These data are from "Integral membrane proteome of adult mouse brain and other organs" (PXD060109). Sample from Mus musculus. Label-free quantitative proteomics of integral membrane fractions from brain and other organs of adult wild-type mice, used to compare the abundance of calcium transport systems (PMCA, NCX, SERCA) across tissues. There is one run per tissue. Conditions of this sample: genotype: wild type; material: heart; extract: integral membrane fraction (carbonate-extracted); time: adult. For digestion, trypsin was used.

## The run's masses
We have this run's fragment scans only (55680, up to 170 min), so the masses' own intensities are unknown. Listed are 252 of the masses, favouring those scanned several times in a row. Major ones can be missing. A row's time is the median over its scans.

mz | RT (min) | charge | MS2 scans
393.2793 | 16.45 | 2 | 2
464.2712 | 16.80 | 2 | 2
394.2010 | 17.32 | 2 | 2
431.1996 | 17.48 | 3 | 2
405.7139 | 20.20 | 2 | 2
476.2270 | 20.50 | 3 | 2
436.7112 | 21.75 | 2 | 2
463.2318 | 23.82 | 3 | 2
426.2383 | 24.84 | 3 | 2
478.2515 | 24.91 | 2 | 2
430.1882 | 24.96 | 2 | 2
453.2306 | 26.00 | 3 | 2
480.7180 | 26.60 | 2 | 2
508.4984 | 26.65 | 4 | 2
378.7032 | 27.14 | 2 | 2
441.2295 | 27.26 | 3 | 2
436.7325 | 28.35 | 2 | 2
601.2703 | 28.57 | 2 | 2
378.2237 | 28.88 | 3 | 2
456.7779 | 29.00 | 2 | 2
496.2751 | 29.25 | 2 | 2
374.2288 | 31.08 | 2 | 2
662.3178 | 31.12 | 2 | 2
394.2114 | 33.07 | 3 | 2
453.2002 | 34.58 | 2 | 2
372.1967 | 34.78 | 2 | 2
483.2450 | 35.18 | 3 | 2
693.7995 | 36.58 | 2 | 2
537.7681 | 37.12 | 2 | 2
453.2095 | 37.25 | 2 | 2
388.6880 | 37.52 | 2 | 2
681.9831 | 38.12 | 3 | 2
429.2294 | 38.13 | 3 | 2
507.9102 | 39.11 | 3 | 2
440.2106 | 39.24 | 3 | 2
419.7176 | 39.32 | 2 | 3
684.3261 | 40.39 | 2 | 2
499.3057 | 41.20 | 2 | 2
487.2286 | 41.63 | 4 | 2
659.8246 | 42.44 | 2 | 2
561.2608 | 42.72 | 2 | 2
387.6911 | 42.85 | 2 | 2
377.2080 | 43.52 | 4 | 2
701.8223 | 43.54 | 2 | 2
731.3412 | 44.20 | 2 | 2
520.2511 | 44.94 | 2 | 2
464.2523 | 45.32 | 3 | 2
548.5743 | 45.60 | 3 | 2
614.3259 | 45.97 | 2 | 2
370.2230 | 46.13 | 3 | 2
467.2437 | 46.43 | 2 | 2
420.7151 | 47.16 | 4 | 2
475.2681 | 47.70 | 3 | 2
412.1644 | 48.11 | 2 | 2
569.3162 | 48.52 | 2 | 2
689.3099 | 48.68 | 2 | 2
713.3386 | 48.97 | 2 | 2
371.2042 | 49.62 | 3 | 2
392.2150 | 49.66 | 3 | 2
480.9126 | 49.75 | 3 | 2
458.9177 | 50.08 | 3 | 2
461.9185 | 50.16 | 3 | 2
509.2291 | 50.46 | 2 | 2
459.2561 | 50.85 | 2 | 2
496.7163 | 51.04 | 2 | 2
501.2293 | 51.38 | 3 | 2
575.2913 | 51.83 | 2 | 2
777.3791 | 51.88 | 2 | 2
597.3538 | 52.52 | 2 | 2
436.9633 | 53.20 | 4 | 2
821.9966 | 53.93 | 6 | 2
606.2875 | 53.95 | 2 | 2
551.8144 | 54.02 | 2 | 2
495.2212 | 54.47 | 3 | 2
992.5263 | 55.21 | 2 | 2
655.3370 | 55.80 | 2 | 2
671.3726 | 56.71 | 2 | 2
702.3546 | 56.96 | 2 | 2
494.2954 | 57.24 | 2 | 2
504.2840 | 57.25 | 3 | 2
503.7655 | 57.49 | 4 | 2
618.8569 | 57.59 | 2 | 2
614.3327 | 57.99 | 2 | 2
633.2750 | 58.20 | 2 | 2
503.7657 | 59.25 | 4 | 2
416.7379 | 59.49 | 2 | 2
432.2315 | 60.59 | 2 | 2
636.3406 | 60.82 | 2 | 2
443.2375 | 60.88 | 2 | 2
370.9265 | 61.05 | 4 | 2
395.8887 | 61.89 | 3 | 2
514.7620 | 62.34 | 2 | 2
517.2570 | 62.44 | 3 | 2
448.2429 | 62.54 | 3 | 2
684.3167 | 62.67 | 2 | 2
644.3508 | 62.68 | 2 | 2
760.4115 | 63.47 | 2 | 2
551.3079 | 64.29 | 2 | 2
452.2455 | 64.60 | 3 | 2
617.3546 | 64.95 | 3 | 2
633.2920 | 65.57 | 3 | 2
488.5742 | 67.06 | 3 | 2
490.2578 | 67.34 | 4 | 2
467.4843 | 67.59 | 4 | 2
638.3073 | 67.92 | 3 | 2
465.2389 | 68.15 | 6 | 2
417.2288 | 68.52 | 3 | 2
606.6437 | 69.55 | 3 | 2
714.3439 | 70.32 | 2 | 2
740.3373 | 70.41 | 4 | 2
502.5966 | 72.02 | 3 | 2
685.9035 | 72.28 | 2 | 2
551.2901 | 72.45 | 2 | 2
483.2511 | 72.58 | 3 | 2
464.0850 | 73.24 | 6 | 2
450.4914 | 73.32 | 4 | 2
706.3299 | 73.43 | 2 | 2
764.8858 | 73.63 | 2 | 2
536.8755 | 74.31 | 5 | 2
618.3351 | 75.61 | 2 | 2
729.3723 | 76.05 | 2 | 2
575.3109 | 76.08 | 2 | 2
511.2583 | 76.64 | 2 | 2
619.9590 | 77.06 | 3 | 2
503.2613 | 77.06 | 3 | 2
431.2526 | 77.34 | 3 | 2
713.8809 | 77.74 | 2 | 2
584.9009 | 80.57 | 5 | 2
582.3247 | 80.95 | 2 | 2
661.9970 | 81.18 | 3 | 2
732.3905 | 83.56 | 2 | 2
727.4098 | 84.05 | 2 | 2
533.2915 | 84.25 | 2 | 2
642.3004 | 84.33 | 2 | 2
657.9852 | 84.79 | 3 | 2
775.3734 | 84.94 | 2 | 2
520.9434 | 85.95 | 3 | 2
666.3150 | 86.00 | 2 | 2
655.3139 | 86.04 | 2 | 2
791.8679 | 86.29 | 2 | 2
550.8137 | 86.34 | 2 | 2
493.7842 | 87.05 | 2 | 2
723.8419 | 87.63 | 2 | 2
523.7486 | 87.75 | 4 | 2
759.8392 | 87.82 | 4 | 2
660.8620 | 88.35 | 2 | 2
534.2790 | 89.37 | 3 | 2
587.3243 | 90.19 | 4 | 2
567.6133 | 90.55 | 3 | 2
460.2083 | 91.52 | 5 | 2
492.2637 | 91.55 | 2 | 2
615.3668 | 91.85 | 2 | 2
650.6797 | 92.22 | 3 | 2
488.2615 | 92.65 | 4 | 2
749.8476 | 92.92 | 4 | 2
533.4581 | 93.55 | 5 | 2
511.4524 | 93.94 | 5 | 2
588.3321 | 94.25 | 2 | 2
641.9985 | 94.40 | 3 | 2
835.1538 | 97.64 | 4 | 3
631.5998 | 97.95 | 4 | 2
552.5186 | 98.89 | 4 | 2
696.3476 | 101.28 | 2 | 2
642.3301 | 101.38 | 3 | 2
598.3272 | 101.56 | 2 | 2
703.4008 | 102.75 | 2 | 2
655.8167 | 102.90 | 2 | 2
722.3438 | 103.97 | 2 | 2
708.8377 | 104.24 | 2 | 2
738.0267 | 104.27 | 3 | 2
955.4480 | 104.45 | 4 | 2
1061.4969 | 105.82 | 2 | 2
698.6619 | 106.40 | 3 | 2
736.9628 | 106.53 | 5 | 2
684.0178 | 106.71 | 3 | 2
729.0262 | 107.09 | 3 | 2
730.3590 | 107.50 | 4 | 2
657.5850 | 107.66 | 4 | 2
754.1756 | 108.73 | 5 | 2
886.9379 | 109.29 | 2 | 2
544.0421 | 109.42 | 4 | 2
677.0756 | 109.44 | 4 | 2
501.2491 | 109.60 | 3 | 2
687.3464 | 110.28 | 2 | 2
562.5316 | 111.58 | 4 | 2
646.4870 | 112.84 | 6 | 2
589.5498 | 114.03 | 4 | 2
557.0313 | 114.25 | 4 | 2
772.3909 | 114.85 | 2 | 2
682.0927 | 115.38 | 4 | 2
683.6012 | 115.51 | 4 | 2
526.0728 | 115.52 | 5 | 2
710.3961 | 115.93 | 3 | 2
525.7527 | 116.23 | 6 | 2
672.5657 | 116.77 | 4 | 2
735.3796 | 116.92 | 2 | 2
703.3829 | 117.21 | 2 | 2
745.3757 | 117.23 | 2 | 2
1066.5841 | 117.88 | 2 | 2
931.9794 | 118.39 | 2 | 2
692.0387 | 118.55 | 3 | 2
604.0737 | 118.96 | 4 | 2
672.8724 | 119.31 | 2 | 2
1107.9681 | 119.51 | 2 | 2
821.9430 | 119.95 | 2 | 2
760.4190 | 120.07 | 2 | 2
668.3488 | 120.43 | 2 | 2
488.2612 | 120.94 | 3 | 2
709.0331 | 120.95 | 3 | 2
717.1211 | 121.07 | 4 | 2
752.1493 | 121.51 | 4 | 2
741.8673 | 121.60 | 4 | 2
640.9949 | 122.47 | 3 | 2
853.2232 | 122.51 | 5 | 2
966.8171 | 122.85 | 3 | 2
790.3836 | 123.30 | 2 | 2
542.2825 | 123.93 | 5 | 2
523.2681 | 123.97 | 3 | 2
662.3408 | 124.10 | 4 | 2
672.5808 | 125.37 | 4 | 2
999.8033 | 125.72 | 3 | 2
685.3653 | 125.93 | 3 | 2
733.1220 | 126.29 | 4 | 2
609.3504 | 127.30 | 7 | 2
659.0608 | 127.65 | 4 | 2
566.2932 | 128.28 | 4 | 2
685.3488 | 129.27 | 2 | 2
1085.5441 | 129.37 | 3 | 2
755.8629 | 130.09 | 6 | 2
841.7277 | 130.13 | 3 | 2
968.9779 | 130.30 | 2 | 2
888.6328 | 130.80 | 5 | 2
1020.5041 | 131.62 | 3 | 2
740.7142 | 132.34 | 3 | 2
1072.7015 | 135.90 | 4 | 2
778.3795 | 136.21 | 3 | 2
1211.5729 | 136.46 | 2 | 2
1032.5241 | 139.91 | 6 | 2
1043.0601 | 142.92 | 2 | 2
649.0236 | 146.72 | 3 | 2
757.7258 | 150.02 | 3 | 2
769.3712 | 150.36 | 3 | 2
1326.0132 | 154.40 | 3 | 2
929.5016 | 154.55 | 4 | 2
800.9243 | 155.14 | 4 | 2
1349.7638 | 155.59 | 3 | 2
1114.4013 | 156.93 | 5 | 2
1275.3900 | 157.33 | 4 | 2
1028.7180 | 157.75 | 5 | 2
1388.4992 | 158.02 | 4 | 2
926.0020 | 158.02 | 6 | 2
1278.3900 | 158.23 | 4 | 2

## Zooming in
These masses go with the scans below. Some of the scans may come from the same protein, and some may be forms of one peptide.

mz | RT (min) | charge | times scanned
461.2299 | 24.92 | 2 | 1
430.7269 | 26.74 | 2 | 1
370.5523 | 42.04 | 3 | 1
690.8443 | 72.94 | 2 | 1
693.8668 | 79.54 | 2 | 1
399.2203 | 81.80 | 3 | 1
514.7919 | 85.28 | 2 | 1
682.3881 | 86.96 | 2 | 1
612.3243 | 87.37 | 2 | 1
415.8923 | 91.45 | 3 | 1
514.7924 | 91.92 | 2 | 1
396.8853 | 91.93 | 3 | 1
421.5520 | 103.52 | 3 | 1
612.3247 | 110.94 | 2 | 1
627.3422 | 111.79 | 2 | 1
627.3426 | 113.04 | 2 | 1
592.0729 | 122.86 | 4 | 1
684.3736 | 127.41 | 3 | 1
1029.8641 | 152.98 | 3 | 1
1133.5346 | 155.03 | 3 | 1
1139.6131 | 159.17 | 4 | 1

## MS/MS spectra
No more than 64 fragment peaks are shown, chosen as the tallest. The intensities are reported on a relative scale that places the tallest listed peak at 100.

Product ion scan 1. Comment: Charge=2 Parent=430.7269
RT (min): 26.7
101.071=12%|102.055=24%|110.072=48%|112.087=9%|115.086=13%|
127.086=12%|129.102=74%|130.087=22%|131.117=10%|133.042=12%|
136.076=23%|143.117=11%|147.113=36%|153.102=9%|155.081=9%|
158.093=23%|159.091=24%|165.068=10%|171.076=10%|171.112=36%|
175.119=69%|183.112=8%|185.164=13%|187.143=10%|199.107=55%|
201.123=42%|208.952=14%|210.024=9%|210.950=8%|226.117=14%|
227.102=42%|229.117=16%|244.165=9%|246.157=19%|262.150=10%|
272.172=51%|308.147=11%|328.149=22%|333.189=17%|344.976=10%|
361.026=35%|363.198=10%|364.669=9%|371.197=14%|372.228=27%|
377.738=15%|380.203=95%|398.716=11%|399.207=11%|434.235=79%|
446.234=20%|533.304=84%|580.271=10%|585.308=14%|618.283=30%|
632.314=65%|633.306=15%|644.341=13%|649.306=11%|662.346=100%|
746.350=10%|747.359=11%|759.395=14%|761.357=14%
Shortlist:
#1 TPEVTASR, probability 99%
What each peak is: immonium E = 102.06, immonium R-NH3 = 112.09, y1-NH3 = 158.09, a2 = 171.11, y1 = 175.12, b2 = 199.11, y2 = 262.15, b3 = 328.15, y3 = 333.19, y7-H2O²⁺ = 371.20, y7²⁺ = 380.20, y4 = 434.24, y5 = 533.30, y6-H2O = 644.34, y6 = 662.35, y7 = 759.40

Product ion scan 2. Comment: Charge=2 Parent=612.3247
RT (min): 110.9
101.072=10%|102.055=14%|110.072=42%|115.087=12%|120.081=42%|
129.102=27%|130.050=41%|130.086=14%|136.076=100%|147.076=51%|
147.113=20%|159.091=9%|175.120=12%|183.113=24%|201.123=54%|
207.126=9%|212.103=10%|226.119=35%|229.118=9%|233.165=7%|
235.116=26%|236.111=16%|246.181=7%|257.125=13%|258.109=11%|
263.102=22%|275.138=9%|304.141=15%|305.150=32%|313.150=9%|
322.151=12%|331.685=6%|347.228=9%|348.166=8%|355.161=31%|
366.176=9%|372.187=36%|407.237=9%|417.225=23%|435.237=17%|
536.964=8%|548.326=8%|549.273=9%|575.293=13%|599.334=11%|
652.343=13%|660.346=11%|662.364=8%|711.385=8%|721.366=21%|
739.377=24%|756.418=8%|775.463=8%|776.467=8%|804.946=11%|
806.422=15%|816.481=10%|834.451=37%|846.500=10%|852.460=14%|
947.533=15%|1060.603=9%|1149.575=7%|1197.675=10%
Shortlist:
#1 [Formyl]-IYLPHSLPQQ, probability 85%
#2 anything else, probability 15%
What each peak is: immonium Q = 101.07, immonium H = 110.07, y1-NH3 = 130.05, immonium Y = 136.08, y1 = 147.08, int. SL-H2O = 183.11, int. SL = 201.12, int. PQ = 226.12, y2-H2O = 257.13, y2-NH3 = 258.11, y2 = 275.14, int. PHS-H2O = 304.14, b2 = 305.15, int. PHS = 322.15, y3-NH3 = 355.16, y3 = 372.19, int. LPHS = 435.24, b5 = 652.34, int. PHSLPQ = 660.35, a6 = 711.39, b6-H2O = 721.37, b6 = 739.38, y7 = 806.42, b7-H2O = 834.45, b7 = 852.46

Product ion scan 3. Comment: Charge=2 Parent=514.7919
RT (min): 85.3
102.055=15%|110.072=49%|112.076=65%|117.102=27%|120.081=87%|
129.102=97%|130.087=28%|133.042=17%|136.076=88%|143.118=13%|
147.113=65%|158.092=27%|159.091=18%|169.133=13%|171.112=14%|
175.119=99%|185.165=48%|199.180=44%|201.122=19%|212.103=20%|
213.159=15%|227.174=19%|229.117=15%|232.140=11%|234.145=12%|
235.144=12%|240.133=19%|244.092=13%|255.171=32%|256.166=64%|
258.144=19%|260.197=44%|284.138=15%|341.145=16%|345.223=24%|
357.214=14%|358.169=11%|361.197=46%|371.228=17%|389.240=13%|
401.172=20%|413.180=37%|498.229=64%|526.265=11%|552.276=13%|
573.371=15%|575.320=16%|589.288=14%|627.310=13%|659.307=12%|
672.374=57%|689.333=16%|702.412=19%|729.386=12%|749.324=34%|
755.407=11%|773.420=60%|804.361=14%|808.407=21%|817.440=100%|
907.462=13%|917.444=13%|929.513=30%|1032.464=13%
Shortlist:
#1 VK[Formyl]TPWELK, probability 85%
#2 anything else, probability 15%
What each peak is: immonium E = 102.06, y1-H2O = 129.10, y1-NH3 = 130.09, y1 = 147.11, immonium W = 159.09, b2 = 256.17, y2 = 260.20, b3 = 357.21, y3-H2O = 371.23, y3 = 389.24, int. PWE = 413.18, int. PWEL = 526.27, y4 = 575.32, y5 = 672.37, y6-H2O = 755.41, y6 = 773.42, y7 = 929.51

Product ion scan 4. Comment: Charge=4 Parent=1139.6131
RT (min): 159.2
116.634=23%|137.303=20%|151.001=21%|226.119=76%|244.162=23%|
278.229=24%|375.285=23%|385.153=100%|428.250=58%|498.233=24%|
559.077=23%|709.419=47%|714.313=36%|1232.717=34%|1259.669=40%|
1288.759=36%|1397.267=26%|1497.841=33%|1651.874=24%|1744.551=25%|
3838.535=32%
Shortlist:
#1 [Formyl]-MPQLDTSTWFITIISSMITLFILFQLKVSSQTFPLAPSPK, probability 40%
#2 anything else, probability 60%
What each peak is: int. PQ = 226.12, y2 = 244.16, b3 = 385.15, y4 = 428.25, b4 = 498.23, y7 = 709.42, b6 = 714.31, y12 = 1259.67, y25²⁺ = 1397.27

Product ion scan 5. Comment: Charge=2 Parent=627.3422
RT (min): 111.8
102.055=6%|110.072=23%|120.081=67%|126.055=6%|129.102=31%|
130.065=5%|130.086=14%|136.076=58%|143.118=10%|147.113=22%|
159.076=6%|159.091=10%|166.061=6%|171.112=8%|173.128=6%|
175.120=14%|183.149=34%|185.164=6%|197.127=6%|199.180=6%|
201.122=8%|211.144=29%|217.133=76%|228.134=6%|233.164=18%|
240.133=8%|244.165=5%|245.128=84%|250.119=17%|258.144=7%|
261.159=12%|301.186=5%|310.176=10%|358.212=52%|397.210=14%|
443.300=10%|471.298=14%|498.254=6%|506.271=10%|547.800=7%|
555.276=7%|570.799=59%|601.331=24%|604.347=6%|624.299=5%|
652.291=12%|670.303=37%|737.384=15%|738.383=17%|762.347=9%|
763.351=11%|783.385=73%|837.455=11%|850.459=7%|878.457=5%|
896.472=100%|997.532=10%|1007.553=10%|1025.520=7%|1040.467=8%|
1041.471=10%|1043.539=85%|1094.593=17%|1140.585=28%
Shortlist:
#1 LPGQAC[Carbamidomethyl]RIPNK, probability 99%
What each peak is: y1-H2O = 129.10, y1-NH3 = 130.09, y1 = 147.11, a2 = 183.15, b2 = 211.14, y2 = 261.16, y3 = 358.21, y4 = 471.30, y10²⁺ = 570.80, int. PGQAC[Carbamidomethyl]R = 670.30, b7 = 783.39, b8-H2O = 878.46, b8 = 896.47, y9 = 1043.54, y10 = 1140.59

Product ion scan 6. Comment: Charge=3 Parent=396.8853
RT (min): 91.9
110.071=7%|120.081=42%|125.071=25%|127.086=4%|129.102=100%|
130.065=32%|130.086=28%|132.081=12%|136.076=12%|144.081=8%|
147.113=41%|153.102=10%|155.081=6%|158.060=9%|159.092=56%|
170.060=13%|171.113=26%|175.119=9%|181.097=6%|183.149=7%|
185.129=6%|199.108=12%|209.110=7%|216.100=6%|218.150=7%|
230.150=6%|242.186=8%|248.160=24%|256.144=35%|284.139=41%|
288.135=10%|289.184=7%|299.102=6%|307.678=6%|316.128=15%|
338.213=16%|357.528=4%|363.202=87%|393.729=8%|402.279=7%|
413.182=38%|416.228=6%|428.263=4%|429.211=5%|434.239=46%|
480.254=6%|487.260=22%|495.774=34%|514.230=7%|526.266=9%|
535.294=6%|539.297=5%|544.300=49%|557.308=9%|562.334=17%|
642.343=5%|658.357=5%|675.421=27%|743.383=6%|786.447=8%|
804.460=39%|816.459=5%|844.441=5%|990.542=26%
Shortlist:
#1 TPWELKWTK, probability 99%
What each peak is: y1-H2O = 129.10, y1-NH3 = 130.09, y1 = 147.11, immonium W = 159.09, a2 = 171.11, b2-H2O = 181.10, b2 = 199.11, y3-NH3²⁺ = 209.11, y2-H2O = 230.15, int. LK = 242.19, y2 = 248.16, int. PW-CO = 256.14, int. PW = 284.14, int. WT = 288.14, int. WE = 316.13, y5²⁺ = 338.21, y8³⁺ = 363.20, y6-H2O²⁺ = 393.73, int. PWE = 413.18, y3-H2O = 416.23, int. LKW = 428.26, int. WEL = 429.21, y3 = 434.24, y7-NH3²⁺ = 487.26, y7²⁺ = 495.77, b4 = 514.23, int. PWEL = 526.27, y8-H2O²⁺ = 535.29, y8²⁺ = 544.30, int. WELK = 557.31, y4 = 562.33, y5 = 675.42, y6-H2O = 786.45, y6 = 804.46, y7 = 990.54

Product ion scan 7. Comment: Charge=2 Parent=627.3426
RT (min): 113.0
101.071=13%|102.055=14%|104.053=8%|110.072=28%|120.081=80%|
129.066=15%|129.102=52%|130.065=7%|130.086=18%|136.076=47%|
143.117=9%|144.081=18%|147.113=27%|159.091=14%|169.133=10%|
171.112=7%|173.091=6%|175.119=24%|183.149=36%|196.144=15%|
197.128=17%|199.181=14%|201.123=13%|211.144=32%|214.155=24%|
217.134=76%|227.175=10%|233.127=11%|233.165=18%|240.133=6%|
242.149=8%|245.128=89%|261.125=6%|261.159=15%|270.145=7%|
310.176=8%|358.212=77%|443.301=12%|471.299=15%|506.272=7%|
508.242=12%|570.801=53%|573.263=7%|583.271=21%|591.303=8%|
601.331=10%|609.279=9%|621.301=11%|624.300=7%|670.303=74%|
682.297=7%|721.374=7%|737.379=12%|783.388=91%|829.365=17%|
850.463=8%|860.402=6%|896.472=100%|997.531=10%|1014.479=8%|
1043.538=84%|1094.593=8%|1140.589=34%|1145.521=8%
Same precursor as scan 5. The peaks in common include scan 5's b8, y1, y2, y3, y4, y9, y10 and y10²⁺.
Shortlist:
#1 LPGQAC[Carbamidomethyl]RIPNK, probability 99%
What each peak is: immonium Q = 101.07, y1-H2O = 129.10, y1-NH3 = 130.09, y1 = 147.11, a2 = 183.15, b2 = 211.14, y2 = 261.16, y3 = 358.21, y4 = 471.30, y10²⁺ = 570.80, b6-H2O = 609.28, b7 = 783.39, b8 = 896.47, y9 = 1043.54, y10 = 1140.59

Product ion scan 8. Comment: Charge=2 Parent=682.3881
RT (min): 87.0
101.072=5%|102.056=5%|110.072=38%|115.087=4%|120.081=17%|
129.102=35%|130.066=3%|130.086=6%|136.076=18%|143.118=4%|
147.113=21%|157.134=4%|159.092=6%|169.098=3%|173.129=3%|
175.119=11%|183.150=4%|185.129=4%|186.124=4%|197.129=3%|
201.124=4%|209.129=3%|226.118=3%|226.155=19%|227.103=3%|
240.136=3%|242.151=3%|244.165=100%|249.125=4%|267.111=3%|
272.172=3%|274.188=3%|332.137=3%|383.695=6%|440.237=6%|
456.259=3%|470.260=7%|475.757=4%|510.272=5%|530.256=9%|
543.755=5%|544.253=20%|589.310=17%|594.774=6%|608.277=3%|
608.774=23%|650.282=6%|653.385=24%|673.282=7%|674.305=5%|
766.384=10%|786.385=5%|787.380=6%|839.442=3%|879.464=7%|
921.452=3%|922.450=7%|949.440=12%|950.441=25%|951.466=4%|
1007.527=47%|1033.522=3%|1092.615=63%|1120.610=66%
Shortlist:
#1 [Gln->pyro-Glu]-QRLEQQLAGIPK, probability 98%
What each peak is: immonium Q = 101.07, immonium E = 102.06, y1-H2O = 129.10, y1-NH3 = 130.09, y1 = 147.11, y2-H2O = 226.16, int. LAG = 242.15, y2 = 244.17, b6²⁺ = 383.70, b7²⁺ = 440.24, b8²⁺ = 475.76, b4 = 510.27, b6 = 766.38, b7 = 879.46, b9 = 1007.53, a10 = 1092.62, b10 = 1120.61

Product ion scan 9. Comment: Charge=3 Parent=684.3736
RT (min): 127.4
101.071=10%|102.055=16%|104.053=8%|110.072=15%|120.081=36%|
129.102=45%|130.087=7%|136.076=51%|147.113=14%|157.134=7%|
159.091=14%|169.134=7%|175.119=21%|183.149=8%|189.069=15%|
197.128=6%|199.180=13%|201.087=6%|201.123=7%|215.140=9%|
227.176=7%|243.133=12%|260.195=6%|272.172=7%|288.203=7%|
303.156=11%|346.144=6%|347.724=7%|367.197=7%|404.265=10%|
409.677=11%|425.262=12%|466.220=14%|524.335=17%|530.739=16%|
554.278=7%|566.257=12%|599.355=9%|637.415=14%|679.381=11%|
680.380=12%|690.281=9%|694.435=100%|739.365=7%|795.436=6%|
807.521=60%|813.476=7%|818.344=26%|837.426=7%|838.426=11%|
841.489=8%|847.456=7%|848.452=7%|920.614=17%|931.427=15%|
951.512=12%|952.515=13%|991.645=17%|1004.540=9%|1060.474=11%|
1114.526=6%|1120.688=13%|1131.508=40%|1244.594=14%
Shortlist:
#1 KGC[Carbamidomethyl]SEQQLEAILGIVHLR, probability 99%
What each peak is: immonium Q = 101.07, immonium E = 102.06, immonium H = 110.07, y1 = 175.12, int. IL-CO = 199.18, int. EA = 201.09, int. LE-CO = 215.14, int. IL = 227.18, int. LE = 243.13, y2 = 288.20, y6²⁺ = 347.72, y7²⁺ = 404.27, b7²⁺ = 409.68, y3 = 425.26, b8²⁺ = 466.22, y4 = 524.34, b9²⁺ = 530.74, b10²⁺ = 566.26, y5 = 637.42, b6 = 690.28, y6 = 694.44, y7 = 807.52, b7 = 818.34, y8 = 920.61, b8 = 931.43, y9 = 991.65, b9 = 1060.47, y10 = 1120.69, b10 = 1131.51, b11 = 1244.59

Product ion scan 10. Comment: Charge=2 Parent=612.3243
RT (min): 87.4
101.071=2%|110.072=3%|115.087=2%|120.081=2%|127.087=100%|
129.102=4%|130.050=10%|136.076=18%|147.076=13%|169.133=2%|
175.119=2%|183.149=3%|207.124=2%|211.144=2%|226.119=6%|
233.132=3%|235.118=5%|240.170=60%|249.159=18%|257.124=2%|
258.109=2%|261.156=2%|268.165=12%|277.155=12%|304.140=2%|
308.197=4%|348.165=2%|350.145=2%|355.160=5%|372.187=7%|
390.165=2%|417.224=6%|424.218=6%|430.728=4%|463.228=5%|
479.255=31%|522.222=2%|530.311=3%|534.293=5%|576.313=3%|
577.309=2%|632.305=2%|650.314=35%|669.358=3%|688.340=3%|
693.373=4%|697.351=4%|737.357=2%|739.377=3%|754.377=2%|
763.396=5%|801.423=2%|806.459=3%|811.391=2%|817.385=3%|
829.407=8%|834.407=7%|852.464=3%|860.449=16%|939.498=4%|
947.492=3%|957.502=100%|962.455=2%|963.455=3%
The same precursor as scan 2, but 24 min earlier. A modification may sit on another residue here, which would move the fragments between the two sites. Shared peaks include scan 2's b6, b7, y1 and y3.
Shortlist:
#1 IYLPHS[Formyl]LPQQ, probability 70%
#2 anything else, probability 30%
What each peak is: immonium Q = 101.07, immonium H = 110.07, y1-NH3 = 130.05, immonium Y = 136.08, y1 = 147.08, a2 = 249.16, y2-H2O = 257.12, y2-NH3 = 258.11, b2 = 277.16, y3-NH3 = 355.16, y3 = 372.19, y6 = 737.36, b6 = 739.38, y7-NH3 = 817.39, y7 = 834.41, b7 = 852.46, y8 = 947.49

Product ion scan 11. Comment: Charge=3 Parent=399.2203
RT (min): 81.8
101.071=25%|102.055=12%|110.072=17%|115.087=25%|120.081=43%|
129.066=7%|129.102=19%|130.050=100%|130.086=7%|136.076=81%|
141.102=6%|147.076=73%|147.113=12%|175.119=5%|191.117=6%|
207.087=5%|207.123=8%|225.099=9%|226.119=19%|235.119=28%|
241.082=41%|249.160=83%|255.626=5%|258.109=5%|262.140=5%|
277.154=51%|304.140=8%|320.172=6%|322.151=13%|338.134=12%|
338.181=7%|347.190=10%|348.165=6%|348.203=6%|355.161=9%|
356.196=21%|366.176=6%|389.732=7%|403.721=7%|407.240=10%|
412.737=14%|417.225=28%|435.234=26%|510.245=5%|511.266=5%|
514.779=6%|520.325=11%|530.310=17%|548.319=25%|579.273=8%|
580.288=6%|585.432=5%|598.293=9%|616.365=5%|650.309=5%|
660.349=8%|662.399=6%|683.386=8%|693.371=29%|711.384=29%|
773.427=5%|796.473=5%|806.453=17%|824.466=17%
Against scan 2, this peptide measures about 28.00 Da lighter. Shared peaks include that scan's y1. Shifted by that mass: scan 2's b2 to 277.15, b6 to 711.38, b7 to 824.47.
Shortlist:
#1 IYLPHSLPQQ, probability 90%
What each peak is: immonium Q = 101.07, immonium H = 110.07, y1-H2O = 129.07, y1-NH3 = 130.05, immonium Y = 136.08, y1 = 147.08, int. HS-H2O = 207.09, int. PH-CO = 207.12, int. HS = 225.10, int. PQ = 226.12, int. PH = 235.12, a2 = 249.16, y2-NH3 = 258.11, b2 = 277.15, int. PHS-H2O = 304.14, int. HSL-H2O = 320.17, int. PHS = 322.15, int. HSL = 338.18, b6-H2O²⁺ = 347.19, int. LPH = 348.20, y3-NH3 = 355.16, b6²⁺ = 356.20, b7²⁺ = 412.74, int. LPHS = 435.23, int. YLPH = 511.27, int. PHSLPQ = 660.35, a6 = 683.39, b6-H2O = 693.37, b6 = 711.38, a7 = 796.47, b7-H2O = 806.45, b7 = 824.47

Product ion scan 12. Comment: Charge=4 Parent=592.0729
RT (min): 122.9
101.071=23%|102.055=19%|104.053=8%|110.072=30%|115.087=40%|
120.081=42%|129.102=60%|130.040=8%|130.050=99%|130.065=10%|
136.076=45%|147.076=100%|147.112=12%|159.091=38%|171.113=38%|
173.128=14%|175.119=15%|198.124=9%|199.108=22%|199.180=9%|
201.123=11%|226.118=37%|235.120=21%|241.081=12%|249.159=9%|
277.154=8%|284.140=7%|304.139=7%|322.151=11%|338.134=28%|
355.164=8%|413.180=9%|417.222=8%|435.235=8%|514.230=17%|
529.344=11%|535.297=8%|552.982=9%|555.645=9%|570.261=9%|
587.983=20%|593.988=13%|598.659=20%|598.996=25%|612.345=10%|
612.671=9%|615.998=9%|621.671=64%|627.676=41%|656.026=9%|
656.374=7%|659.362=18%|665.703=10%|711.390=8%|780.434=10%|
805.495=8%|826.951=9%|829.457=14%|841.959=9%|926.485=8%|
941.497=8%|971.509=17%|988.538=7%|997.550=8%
Shortlist:
#1 TPWELKWTKIYLPHSLPQQ, probability 99%
What each peak is: immonium Q = 101.07, immonium E = 102.06, immonium H = 110.07, y1-NH3 = 130.05, immonium Y = 136.08, y1 = 147.08, immonium W = 159.09, a2 = 171.11, int. SL-CO = 173.13, int. PQ-CO = 198.12, b2 = 199.11, int. SL = 201.12, int. PQ = 226.12, int. PH = 235.12, int. IY-CO = 249.16, int. IY = 277.15, int. PW = 284.14, int. PHS-H2O = 304.14, int. PHS = 322.15, y3-NH3 = 355.16, int. PWE = 413.18, int. LPHS = 435.24, b4 = 514.23, b13³⁺ = 552.98, b14³⁺ = 598.66, b14³⁺ 13C = 599.00, b15³⁺ = 627.68, b12²⁺ = 780.43, b7 = 941.50, b16-H2O²⁺ = 988.54, b16²⁺ = 997.55

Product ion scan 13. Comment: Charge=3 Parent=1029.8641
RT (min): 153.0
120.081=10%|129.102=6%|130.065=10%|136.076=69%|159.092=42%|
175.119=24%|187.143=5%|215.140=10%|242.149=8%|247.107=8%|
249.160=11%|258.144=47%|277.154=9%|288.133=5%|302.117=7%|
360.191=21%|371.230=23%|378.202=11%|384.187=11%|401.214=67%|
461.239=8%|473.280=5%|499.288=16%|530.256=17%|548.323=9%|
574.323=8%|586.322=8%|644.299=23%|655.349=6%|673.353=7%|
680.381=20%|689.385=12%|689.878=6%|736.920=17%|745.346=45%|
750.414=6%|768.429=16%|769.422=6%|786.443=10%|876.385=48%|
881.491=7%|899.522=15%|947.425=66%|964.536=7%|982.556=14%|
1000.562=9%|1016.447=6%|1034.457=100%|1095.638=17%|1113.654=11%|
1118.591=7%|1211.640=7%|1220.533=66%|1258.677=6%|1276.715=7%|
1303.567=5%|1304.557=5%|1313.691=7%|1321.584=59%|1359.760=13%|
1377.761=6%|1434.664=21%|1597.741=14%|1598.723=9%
Shortlist:
#1 SGLLQSSIITLYTLYLTWSAMTNEPER, probability 99%
What each peak is: immonium Y = 136.08, immonium W = 159.09, y1 = 175.12, int. IT-CO = 187.14, int. IT = 215.14, int. LQ = 242.15, int. LY-CO = 249.16, b3 = 258.14, int. LY = 277.15, int. TW = 288.13, int. TLY-H2O = 360.19, b4 = 371.23, int. TLY = 378.20, y3-NH3 = 384.19, y3 = 401.21, b5 = 499.29, y4 = 530.26, b6 = 586.32, y5 = 644.30, b7-H2O = 655.35, b7 = 673.35, y6 = 745.35, b8-H2O = 768.43, b8 = 786.44, y7 = 876.39, b9 = 899.52, y8 = 947.43, b10-H2O = 982.56, b10 = 1000.56, y9-H2O = 1016.45, y9 = 1034.46, b11-H2O = 1095.64, b11 = 1113.65, y10 = 1220.53, b12 = 1276.72, y11-H2O = 1303.57, y11-NH3 = 1304.56, y11 = 1321.58, b13-H2O = 1359.76, b13 = 1377.76, y12 = 1434.66, y13 = 1597.74

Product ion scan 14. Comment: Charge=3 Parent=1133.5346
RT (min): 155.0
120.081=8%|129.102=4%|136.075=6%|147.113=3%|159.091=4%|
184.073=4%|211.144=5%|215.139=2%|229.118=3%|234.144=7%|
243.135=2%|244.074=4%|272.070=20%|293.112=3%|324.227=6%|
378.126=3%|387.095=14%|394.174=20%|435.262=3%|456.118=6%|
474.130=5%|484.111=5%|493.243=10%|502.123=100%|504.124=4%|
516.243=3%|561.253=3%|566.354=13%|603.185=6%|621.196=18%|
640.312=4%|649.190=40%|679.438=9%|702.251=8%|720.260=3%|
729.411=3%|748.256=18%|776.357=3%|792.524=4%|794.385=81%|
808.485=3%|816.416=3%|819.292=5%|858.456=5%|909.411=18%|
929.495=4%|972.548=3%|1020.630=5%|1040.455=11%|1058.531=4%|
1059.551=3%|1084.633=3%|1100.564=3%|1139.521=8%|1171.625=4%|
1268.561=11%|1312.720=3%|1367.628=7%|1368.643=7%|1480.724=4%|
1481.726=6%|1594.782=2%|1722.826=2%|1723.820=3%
Shortlist:
#1 [Gln->pyro-Glu]-QC[Carbamidomethyl]DDFVAEYEPLLLEILVEVMDPGFVC[Carbamidomethyl]SK, probability 99%
What each peak is: immonium F = 120.08, y1-H2O = 129.10, immonium Y = 136.08, y1 = 147.11, int. PL = 211.14, int. LE-CO = 215.14, int. VE = 229.12, y2 = 234.14, int. LE = 243.14, a2 = 244.07, b2 = 272.07, int. EY = 293.11, int. PLL = 324.23, int. DDF = 378.13, b3 = 387.10, y3 = 394.17, a4 = 474.13, b4-H2O = 484.11, y4 = 493.24, b4 = 502.12, y10-H2O²⁺ = 561.25, int. PLLLE = 566.35, a5 = 621.20, y5 = 640.31, b5 = 649.19, int. PLLLEI = 679.44, a6 = 720.26, b6 = 748.26, y7 = 794.39, b7 = 819.29, y8 = 909.41, y9 = 1040.46, y10 = 1139.52, y11 = 1268.56, y12 = 1367.63, y12 13C = 1368.64, y13 = 1480.72, y13 13C = 1481.73, y15 = 1722.83, y15 13C = 1723.82

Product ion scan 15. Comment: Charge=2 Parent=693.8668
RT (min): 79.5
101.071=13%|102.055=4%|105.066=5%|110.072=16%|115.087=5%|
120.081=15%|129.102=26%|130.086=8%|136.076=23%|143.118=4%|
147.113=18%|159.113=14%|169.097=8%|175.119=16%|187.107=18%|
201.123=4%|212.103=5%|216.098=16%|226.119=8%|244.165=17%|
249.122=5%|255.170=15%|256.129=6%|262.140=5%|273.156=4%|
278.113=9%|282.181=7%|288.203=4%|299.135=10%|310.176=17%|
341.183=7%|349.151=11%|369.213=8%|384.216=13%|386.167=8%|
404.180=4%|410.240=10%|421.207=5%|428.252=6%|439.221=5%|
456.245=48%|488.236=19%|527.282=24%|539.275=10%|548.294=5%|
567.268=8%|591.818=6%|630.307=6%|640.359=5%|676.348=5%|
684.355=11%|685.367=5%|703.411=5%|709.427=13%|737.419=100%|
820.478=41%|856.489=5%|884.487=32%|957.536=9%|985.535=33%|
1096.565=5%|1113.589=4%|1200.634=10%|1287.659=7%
Shortlist:
#1 VSSQTFPLAPS[Formyl]PK, probability 90%
What each peak is: immonium Q = 101.07, immonium F = 120.08, y1-H2O = 129.10, y1-NH3 = 130.09, y1 = 147.11, a2 = 159.11, b2-H2O = 169.10, b2 = 187.11, int. SQ = 216.10, y2 = 244.17, int. TF = 249.12, b3-H2O = 256.13, int. PLA = 282.18, y3-H2O = 341.18, y7²⁺ = 369.21, int. SSQT = 404.18, y4-NH3 = 439.22, y4 = 456.25, y5 = 527.28, y10-H2O²⁺ = 548.29, y6 = 640.36, y7 = 737.42, y8 = 884.49, y9 = 985.54, y10-NH3 = 1096.57, y10 = 1113.59, y11 = 1200.63, y12 = 1287.66

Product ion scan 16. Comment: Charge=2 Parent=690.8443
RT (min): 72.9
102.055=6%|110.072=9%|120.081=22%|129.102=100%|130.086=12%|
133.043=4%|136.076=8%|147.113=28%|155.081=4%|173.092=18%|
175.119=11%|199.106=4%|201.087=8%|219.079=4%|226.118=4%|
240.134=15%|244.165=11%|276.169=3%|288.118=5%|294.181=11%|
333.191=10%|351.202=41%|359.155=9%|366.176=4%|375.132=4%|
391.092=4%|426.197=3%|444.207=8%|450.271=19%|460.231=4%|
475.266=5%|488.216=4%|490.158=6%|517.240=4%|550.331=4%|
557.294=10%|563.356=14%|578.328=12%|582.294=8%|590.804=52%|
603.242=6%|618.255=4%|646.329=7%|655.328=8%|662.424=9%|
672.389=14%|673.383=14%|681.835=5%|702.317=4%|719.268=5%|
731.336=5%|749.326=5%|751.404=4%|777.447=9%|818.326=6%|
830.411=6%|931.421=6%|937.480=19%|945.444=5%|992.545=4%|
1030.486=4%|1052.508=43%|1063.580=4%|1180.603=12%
Shortlist:
#1 AEKDC[Carbamidomethyl]DVLVGFK, probability 99%
What each peak is: immonium E = 102.06, immonium F = 120.08, y1-H2O = 129.10, y1-NH3 = 130.09, immonium C(cam) = 133.04, y1 = 147.11, a2 = 173.09, b2 = 201.09, y2-H2O = 276.17, y2 = 294.18, y3-H2O = 333.19, y3 = 351.20, int. C[Carbamidomethyl]DV = 375.13, int. DC[Carbamidomethyl]D = 391.09, b4-H2O = 426.20, b4 = 444.21, y4 = 450.27, int. C[Carbamidomethyl]DVL = 488.22, int. DC[Carbamidomethyl]DV = 490.16, y5 = 563.36, y10-NH3²⁺ = 582.29, y10²⁺ = 590.80, y11²⁺ = 655.33, y6 = 662.42, parent-H2O²⁺ = 681.84, b6 = 719.27, y7 = 777.45, b7 = 818.33, b8 = 931.42, y8 = 937.48, b9 = 1030.49, y9 = 1052.51, y10 = 1180.60

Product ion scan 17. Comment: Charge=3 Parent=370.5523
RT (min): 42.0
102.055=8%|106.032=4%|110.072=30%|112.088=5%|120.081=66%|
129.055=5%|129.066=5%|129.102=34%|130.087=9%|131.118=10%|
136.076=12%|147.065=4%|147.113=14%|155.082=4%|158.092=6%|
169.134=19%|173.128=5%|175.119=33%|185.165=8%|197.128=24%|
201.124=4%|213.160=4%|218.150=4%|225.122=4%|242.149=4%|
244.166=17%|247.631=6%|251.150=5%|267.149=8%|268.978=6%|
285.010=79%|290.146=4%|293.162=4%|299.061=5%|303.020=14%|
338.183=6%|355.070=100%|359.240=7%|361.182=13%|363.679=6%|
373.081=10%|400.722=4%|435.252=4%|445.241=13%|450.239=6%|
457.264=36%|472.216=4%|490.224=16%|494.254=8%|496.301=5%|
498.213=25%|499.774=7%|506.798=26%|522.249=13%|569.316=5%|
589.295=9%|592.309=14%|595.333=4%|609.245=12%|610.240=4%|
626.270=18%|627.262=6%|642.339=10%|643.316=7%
Shortlist:
#1 PVLSTPRPSR, probability 85%
#2 anything else, probability 15%
What each peak is: immonium R-NH3 = 112.09, y1-NH3 = 158.09, a2 = 169.13, y1 = 175.12, b2 = 197.13, y7²⁺ = 400.72, y8²⁺ = 457.26, y9²⁺ = 506.80

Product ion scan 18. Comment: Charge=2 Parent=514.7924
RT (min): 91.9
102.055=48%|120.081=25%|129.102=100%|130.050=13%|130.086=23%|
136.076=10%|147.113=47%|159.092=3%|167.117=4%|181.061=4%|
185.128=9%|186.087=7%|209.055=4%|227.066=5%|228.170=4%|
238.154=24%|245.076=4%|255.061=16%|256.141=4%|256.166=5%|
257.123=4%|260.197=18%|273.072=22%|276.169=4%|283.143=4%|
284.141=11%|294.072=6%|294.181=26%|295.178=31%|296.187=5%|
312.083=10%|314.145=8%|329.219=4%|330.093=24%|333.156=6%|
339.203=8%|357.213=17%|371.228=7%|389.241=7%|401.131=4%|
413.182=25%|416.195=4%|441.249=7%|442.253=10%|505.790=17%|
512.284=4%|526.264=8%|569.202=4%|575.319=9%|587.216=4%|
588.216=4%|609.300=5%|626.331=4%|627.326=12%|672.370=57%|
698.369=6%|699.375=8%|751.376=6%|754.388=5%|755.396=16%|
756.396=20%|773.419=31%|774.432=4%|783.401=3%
Same precursor as scan 3, but 7 min later. A modification may sit on another residue here, which would move the fragments between the two sites. Recurring here: scan 3's b2, b3, y1, y2, y3, y4, y5 and y6.
Shortlist:
#1 [Formyl]-VKTPWELK, probability 85%
#2 anything else, probability 15%
What each peak is: immonium E = 102.06, y1-H2O = 129.10, y1-NH3 = 130.09, y1 = 147.11, immonium W = 159.09, a2 = 228.17, b2-H2O = 238.15, b2 = 256.17, y2 = 260.20, a3 = 329.22, b3-H2O = 339.20, b3 = 357.21, y3-H2O = 371.23, y3 = 389.24, int. PWE = 413.18, y7-H2O²⁺ = 442.25, parent-H2O²⁺ = 505.79, int. PWEL = 526.26, y4 = 575.32, y5 = 672.37, b6-H2O = 751.38, y6-NH3 = 756.40, y6 = 773.42

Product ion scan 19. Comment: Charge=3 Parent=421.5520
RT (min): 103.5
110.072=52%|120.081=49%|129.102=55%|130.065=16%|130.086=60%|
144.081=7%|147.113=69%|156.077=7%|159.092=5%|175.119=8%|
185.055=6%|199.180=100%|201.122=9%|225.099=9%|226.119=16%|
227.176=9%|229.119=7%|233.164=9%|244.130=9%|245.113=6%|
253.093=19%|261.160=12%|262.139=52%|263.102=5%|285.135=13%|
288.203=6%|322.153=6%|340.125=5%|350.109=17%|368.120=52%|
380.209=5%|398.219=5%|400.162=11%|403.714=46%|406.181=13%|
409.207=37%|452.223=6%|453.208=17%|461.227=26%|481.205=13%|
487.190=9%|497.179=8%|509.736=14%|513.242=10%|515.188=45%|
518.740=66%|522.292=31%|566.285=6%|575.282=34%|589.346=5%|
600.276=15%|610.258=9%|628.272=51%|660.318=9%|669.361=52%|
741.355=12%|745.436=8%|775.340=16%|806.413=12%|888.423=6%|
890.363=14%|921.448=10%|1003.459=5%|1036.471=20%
Shortlist: no confident match

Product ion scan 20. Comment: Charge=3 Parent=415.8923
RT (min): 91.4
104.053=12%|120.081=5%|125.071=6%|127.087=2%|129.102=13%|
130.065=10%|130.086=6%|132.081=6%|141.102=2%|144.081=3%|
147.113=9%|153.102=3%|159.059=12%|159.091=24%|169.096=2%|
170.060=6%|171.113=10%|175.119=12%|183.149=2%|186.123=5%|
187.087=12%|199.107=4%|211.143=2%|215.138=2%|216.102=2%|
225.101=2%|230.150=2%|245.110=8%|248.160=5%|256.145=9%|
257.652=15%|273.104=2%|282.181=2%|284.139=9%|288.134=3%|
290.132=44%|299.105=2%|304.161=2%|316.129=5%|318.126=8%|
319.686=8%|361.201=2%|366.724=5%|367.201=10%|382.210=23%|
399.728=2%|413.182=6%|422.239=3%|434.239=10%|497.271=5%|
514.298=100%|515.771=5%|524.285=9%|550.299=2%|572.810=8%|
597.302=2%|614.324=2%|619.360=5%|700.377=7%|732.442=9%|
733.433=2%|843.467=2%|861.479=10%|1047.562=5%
Compared with scan 6, the neutral mass is about 57.02 Da heavier. The peaks in common include scan 6's b2, y1, y2 and y3. Shifted by that mass, divided by the ion's charge: that scan's y4 to 619.36, y5 to 732.44, y5²⁺ to 366.72, y6 to 861.48, y7 to 1047.56.
Shortlist:
#1 TPWELK[Carbamidomethyl]WTK, probability 90%
What each peak is: y1-H2O = 129.10, y1-NH3 = 130.09, y1 = 147.11, immonium W = 159.09, a2 = 171.11, b2 = 199.11, y2-H2O = 230.15, y2 = 248.16, y5²⁺ = 366.72, y8³⁺ = 382.21, int. PWE = 413.18, y6-H2O²⁺ = 422.24, y3 = 434.24, y7-NH3²⁺ = 515.77, y7²⁺ = 524.29, y8²⁺ = 572.81, y4 = 619.36, y5 = 732.44, y6-H2O = 843.47, y6 = 861.48, y7 = 1047.56

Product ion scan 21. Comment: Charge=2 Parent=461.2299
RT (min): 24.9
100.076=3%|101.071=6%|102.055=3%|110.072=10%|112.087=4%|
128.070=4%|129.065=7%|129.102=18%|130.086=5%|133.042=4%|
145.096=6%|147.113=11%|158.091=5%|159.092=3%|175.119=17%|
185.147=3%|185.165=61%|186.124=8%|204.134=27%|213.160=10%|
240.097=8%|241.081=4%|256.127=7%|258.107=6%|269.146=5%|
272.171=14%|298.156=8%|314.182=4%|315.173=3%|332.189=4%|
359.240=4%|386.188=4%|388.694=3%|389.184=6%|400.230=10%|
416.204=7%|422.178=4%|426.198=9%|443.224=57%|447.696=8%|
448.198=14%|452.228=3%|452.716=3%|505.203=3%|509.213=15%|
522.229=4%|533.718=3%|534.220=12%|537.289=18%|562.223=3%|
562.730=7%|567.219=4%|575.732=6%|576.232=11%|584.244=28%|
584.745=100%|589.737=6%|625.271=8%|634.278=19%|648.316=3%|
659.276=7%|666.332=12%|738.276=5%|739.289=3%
Shortlist:
#1 [Formyl]-VQEHQPR, probability 90%
What each peak is: a1 = 100.08, immonium Q = 101.07, immonium E = 102.06, immonium H = 110.07, immonium R-NH3 = 112.09, b1 = 128.07, y1-NH3 = 158.09, y1 = 175.12, b2 = 256.13, y4²⁺ = 269.15, y2 = 272.17, y6-H2O²⁺ = 388.69, y6-NH3²⁺ = 389.18, y3 = 400.23, parent-H2O²⁺ = 452.23, parent-NH3²⁺ = 452.72, b4-NH3 = 505.20, b4 = 522.23, y4 = 537.29, y5-H2O = 648.32, y5 = 666.33

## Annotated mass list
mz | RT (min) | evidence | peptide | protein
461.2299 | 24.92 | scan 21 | [Formyl]-VQEHQPR | Serinc3
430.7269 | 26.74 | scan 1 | TPEVTASR | Naca
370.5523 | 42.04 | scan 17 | PVLSTPRPSR | Abcd1
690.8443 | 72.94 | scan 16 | AEKDC[Carbamidomethyl]DVLVGFK | Serinc3
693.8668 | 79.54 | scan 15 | VSSQTFPLAPS[Formyl]PK | Mtatp8
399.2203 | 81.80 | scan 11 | IYLPHSLPQQ | Mtatp8
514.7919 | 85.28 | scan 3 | VK[Formyl]TPWELK | Mtatp8
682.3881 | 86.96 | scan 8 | [Gln->pyro-Glu]-QRLEQQLAGIPK | Abcd1
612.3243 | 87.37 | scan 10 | IYLPHS[Formyl]LPQQ (uncertain) | Mtatp8, if the peptide is right
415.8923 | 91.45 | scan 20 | TPWELK[Carbamidomethyl]WTK | Mtatp8
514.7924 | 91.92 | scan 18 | [Formyl]-VKTPWELK | Mtatp8
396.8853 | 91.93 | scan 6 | TPWELKWTK | Mtatp8
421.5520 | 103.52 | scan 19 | unknown | -
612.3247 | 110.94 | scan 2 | [Formyl]-IYLPHSLPQQ | Mtatp8
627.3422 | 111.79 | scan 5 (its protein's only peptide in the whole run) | LPGQAC[Carbamidomethyl]RIPNK | Ahi1 (rests on one peptide)
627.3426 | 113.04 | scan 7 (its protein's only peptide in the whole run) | LPGQAC[Carbamidomethyl]RIPNK | Ahi1 (rests on one peptide)
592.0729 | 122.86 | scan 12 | TPWELKWTKIYLPHSLPQQ | Mtatp8
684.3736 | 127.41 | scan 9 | KGC[Carbamidomethyl]SEQQLEAILGIVHLR | Abcd1
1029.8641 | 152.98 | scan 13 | SGLLQSSIITLYTLYLTWSAMTNEPER | Serinc3
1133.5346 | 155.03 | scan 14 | [Gln->pyro-Glu]-QC[Carbamidomethyl]DDFVAEYEPLLLEILVEVMDPGFVC[Carbamidomethyl]SK | Psap
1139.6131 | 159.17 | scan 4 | [Formyl]-MPQLDTSTWFITIISSMITLFILFQLKVSSQTFPLAPSPK (only a guess) | Mtatp8, if the peptide is right

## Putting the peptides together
- Scans 2, 3, 6, 11, 12, 15, 18 and 20: 5 peptides of ATP synthase F(0) complex subunit 8 (Mtatp8, P03930). These scans cover residues 28-40 and 47-67 of its 67 residues. Scans 4 and 10 may belong here too.
- Scans 8, 9 and 17: 3 peptides of ATP-binding cassette sub-family D member 1 (Abcd1, P48410). These scans cover residues 2-11, 569-586 and 697-708 of its 736 residues.
- Scans 13, 16 and 21: 3 peptides of Serine incorporator 3 (Serinc3, Q9QZI9). These scans cover residues 85-96 and 260-293 of its 472 residues.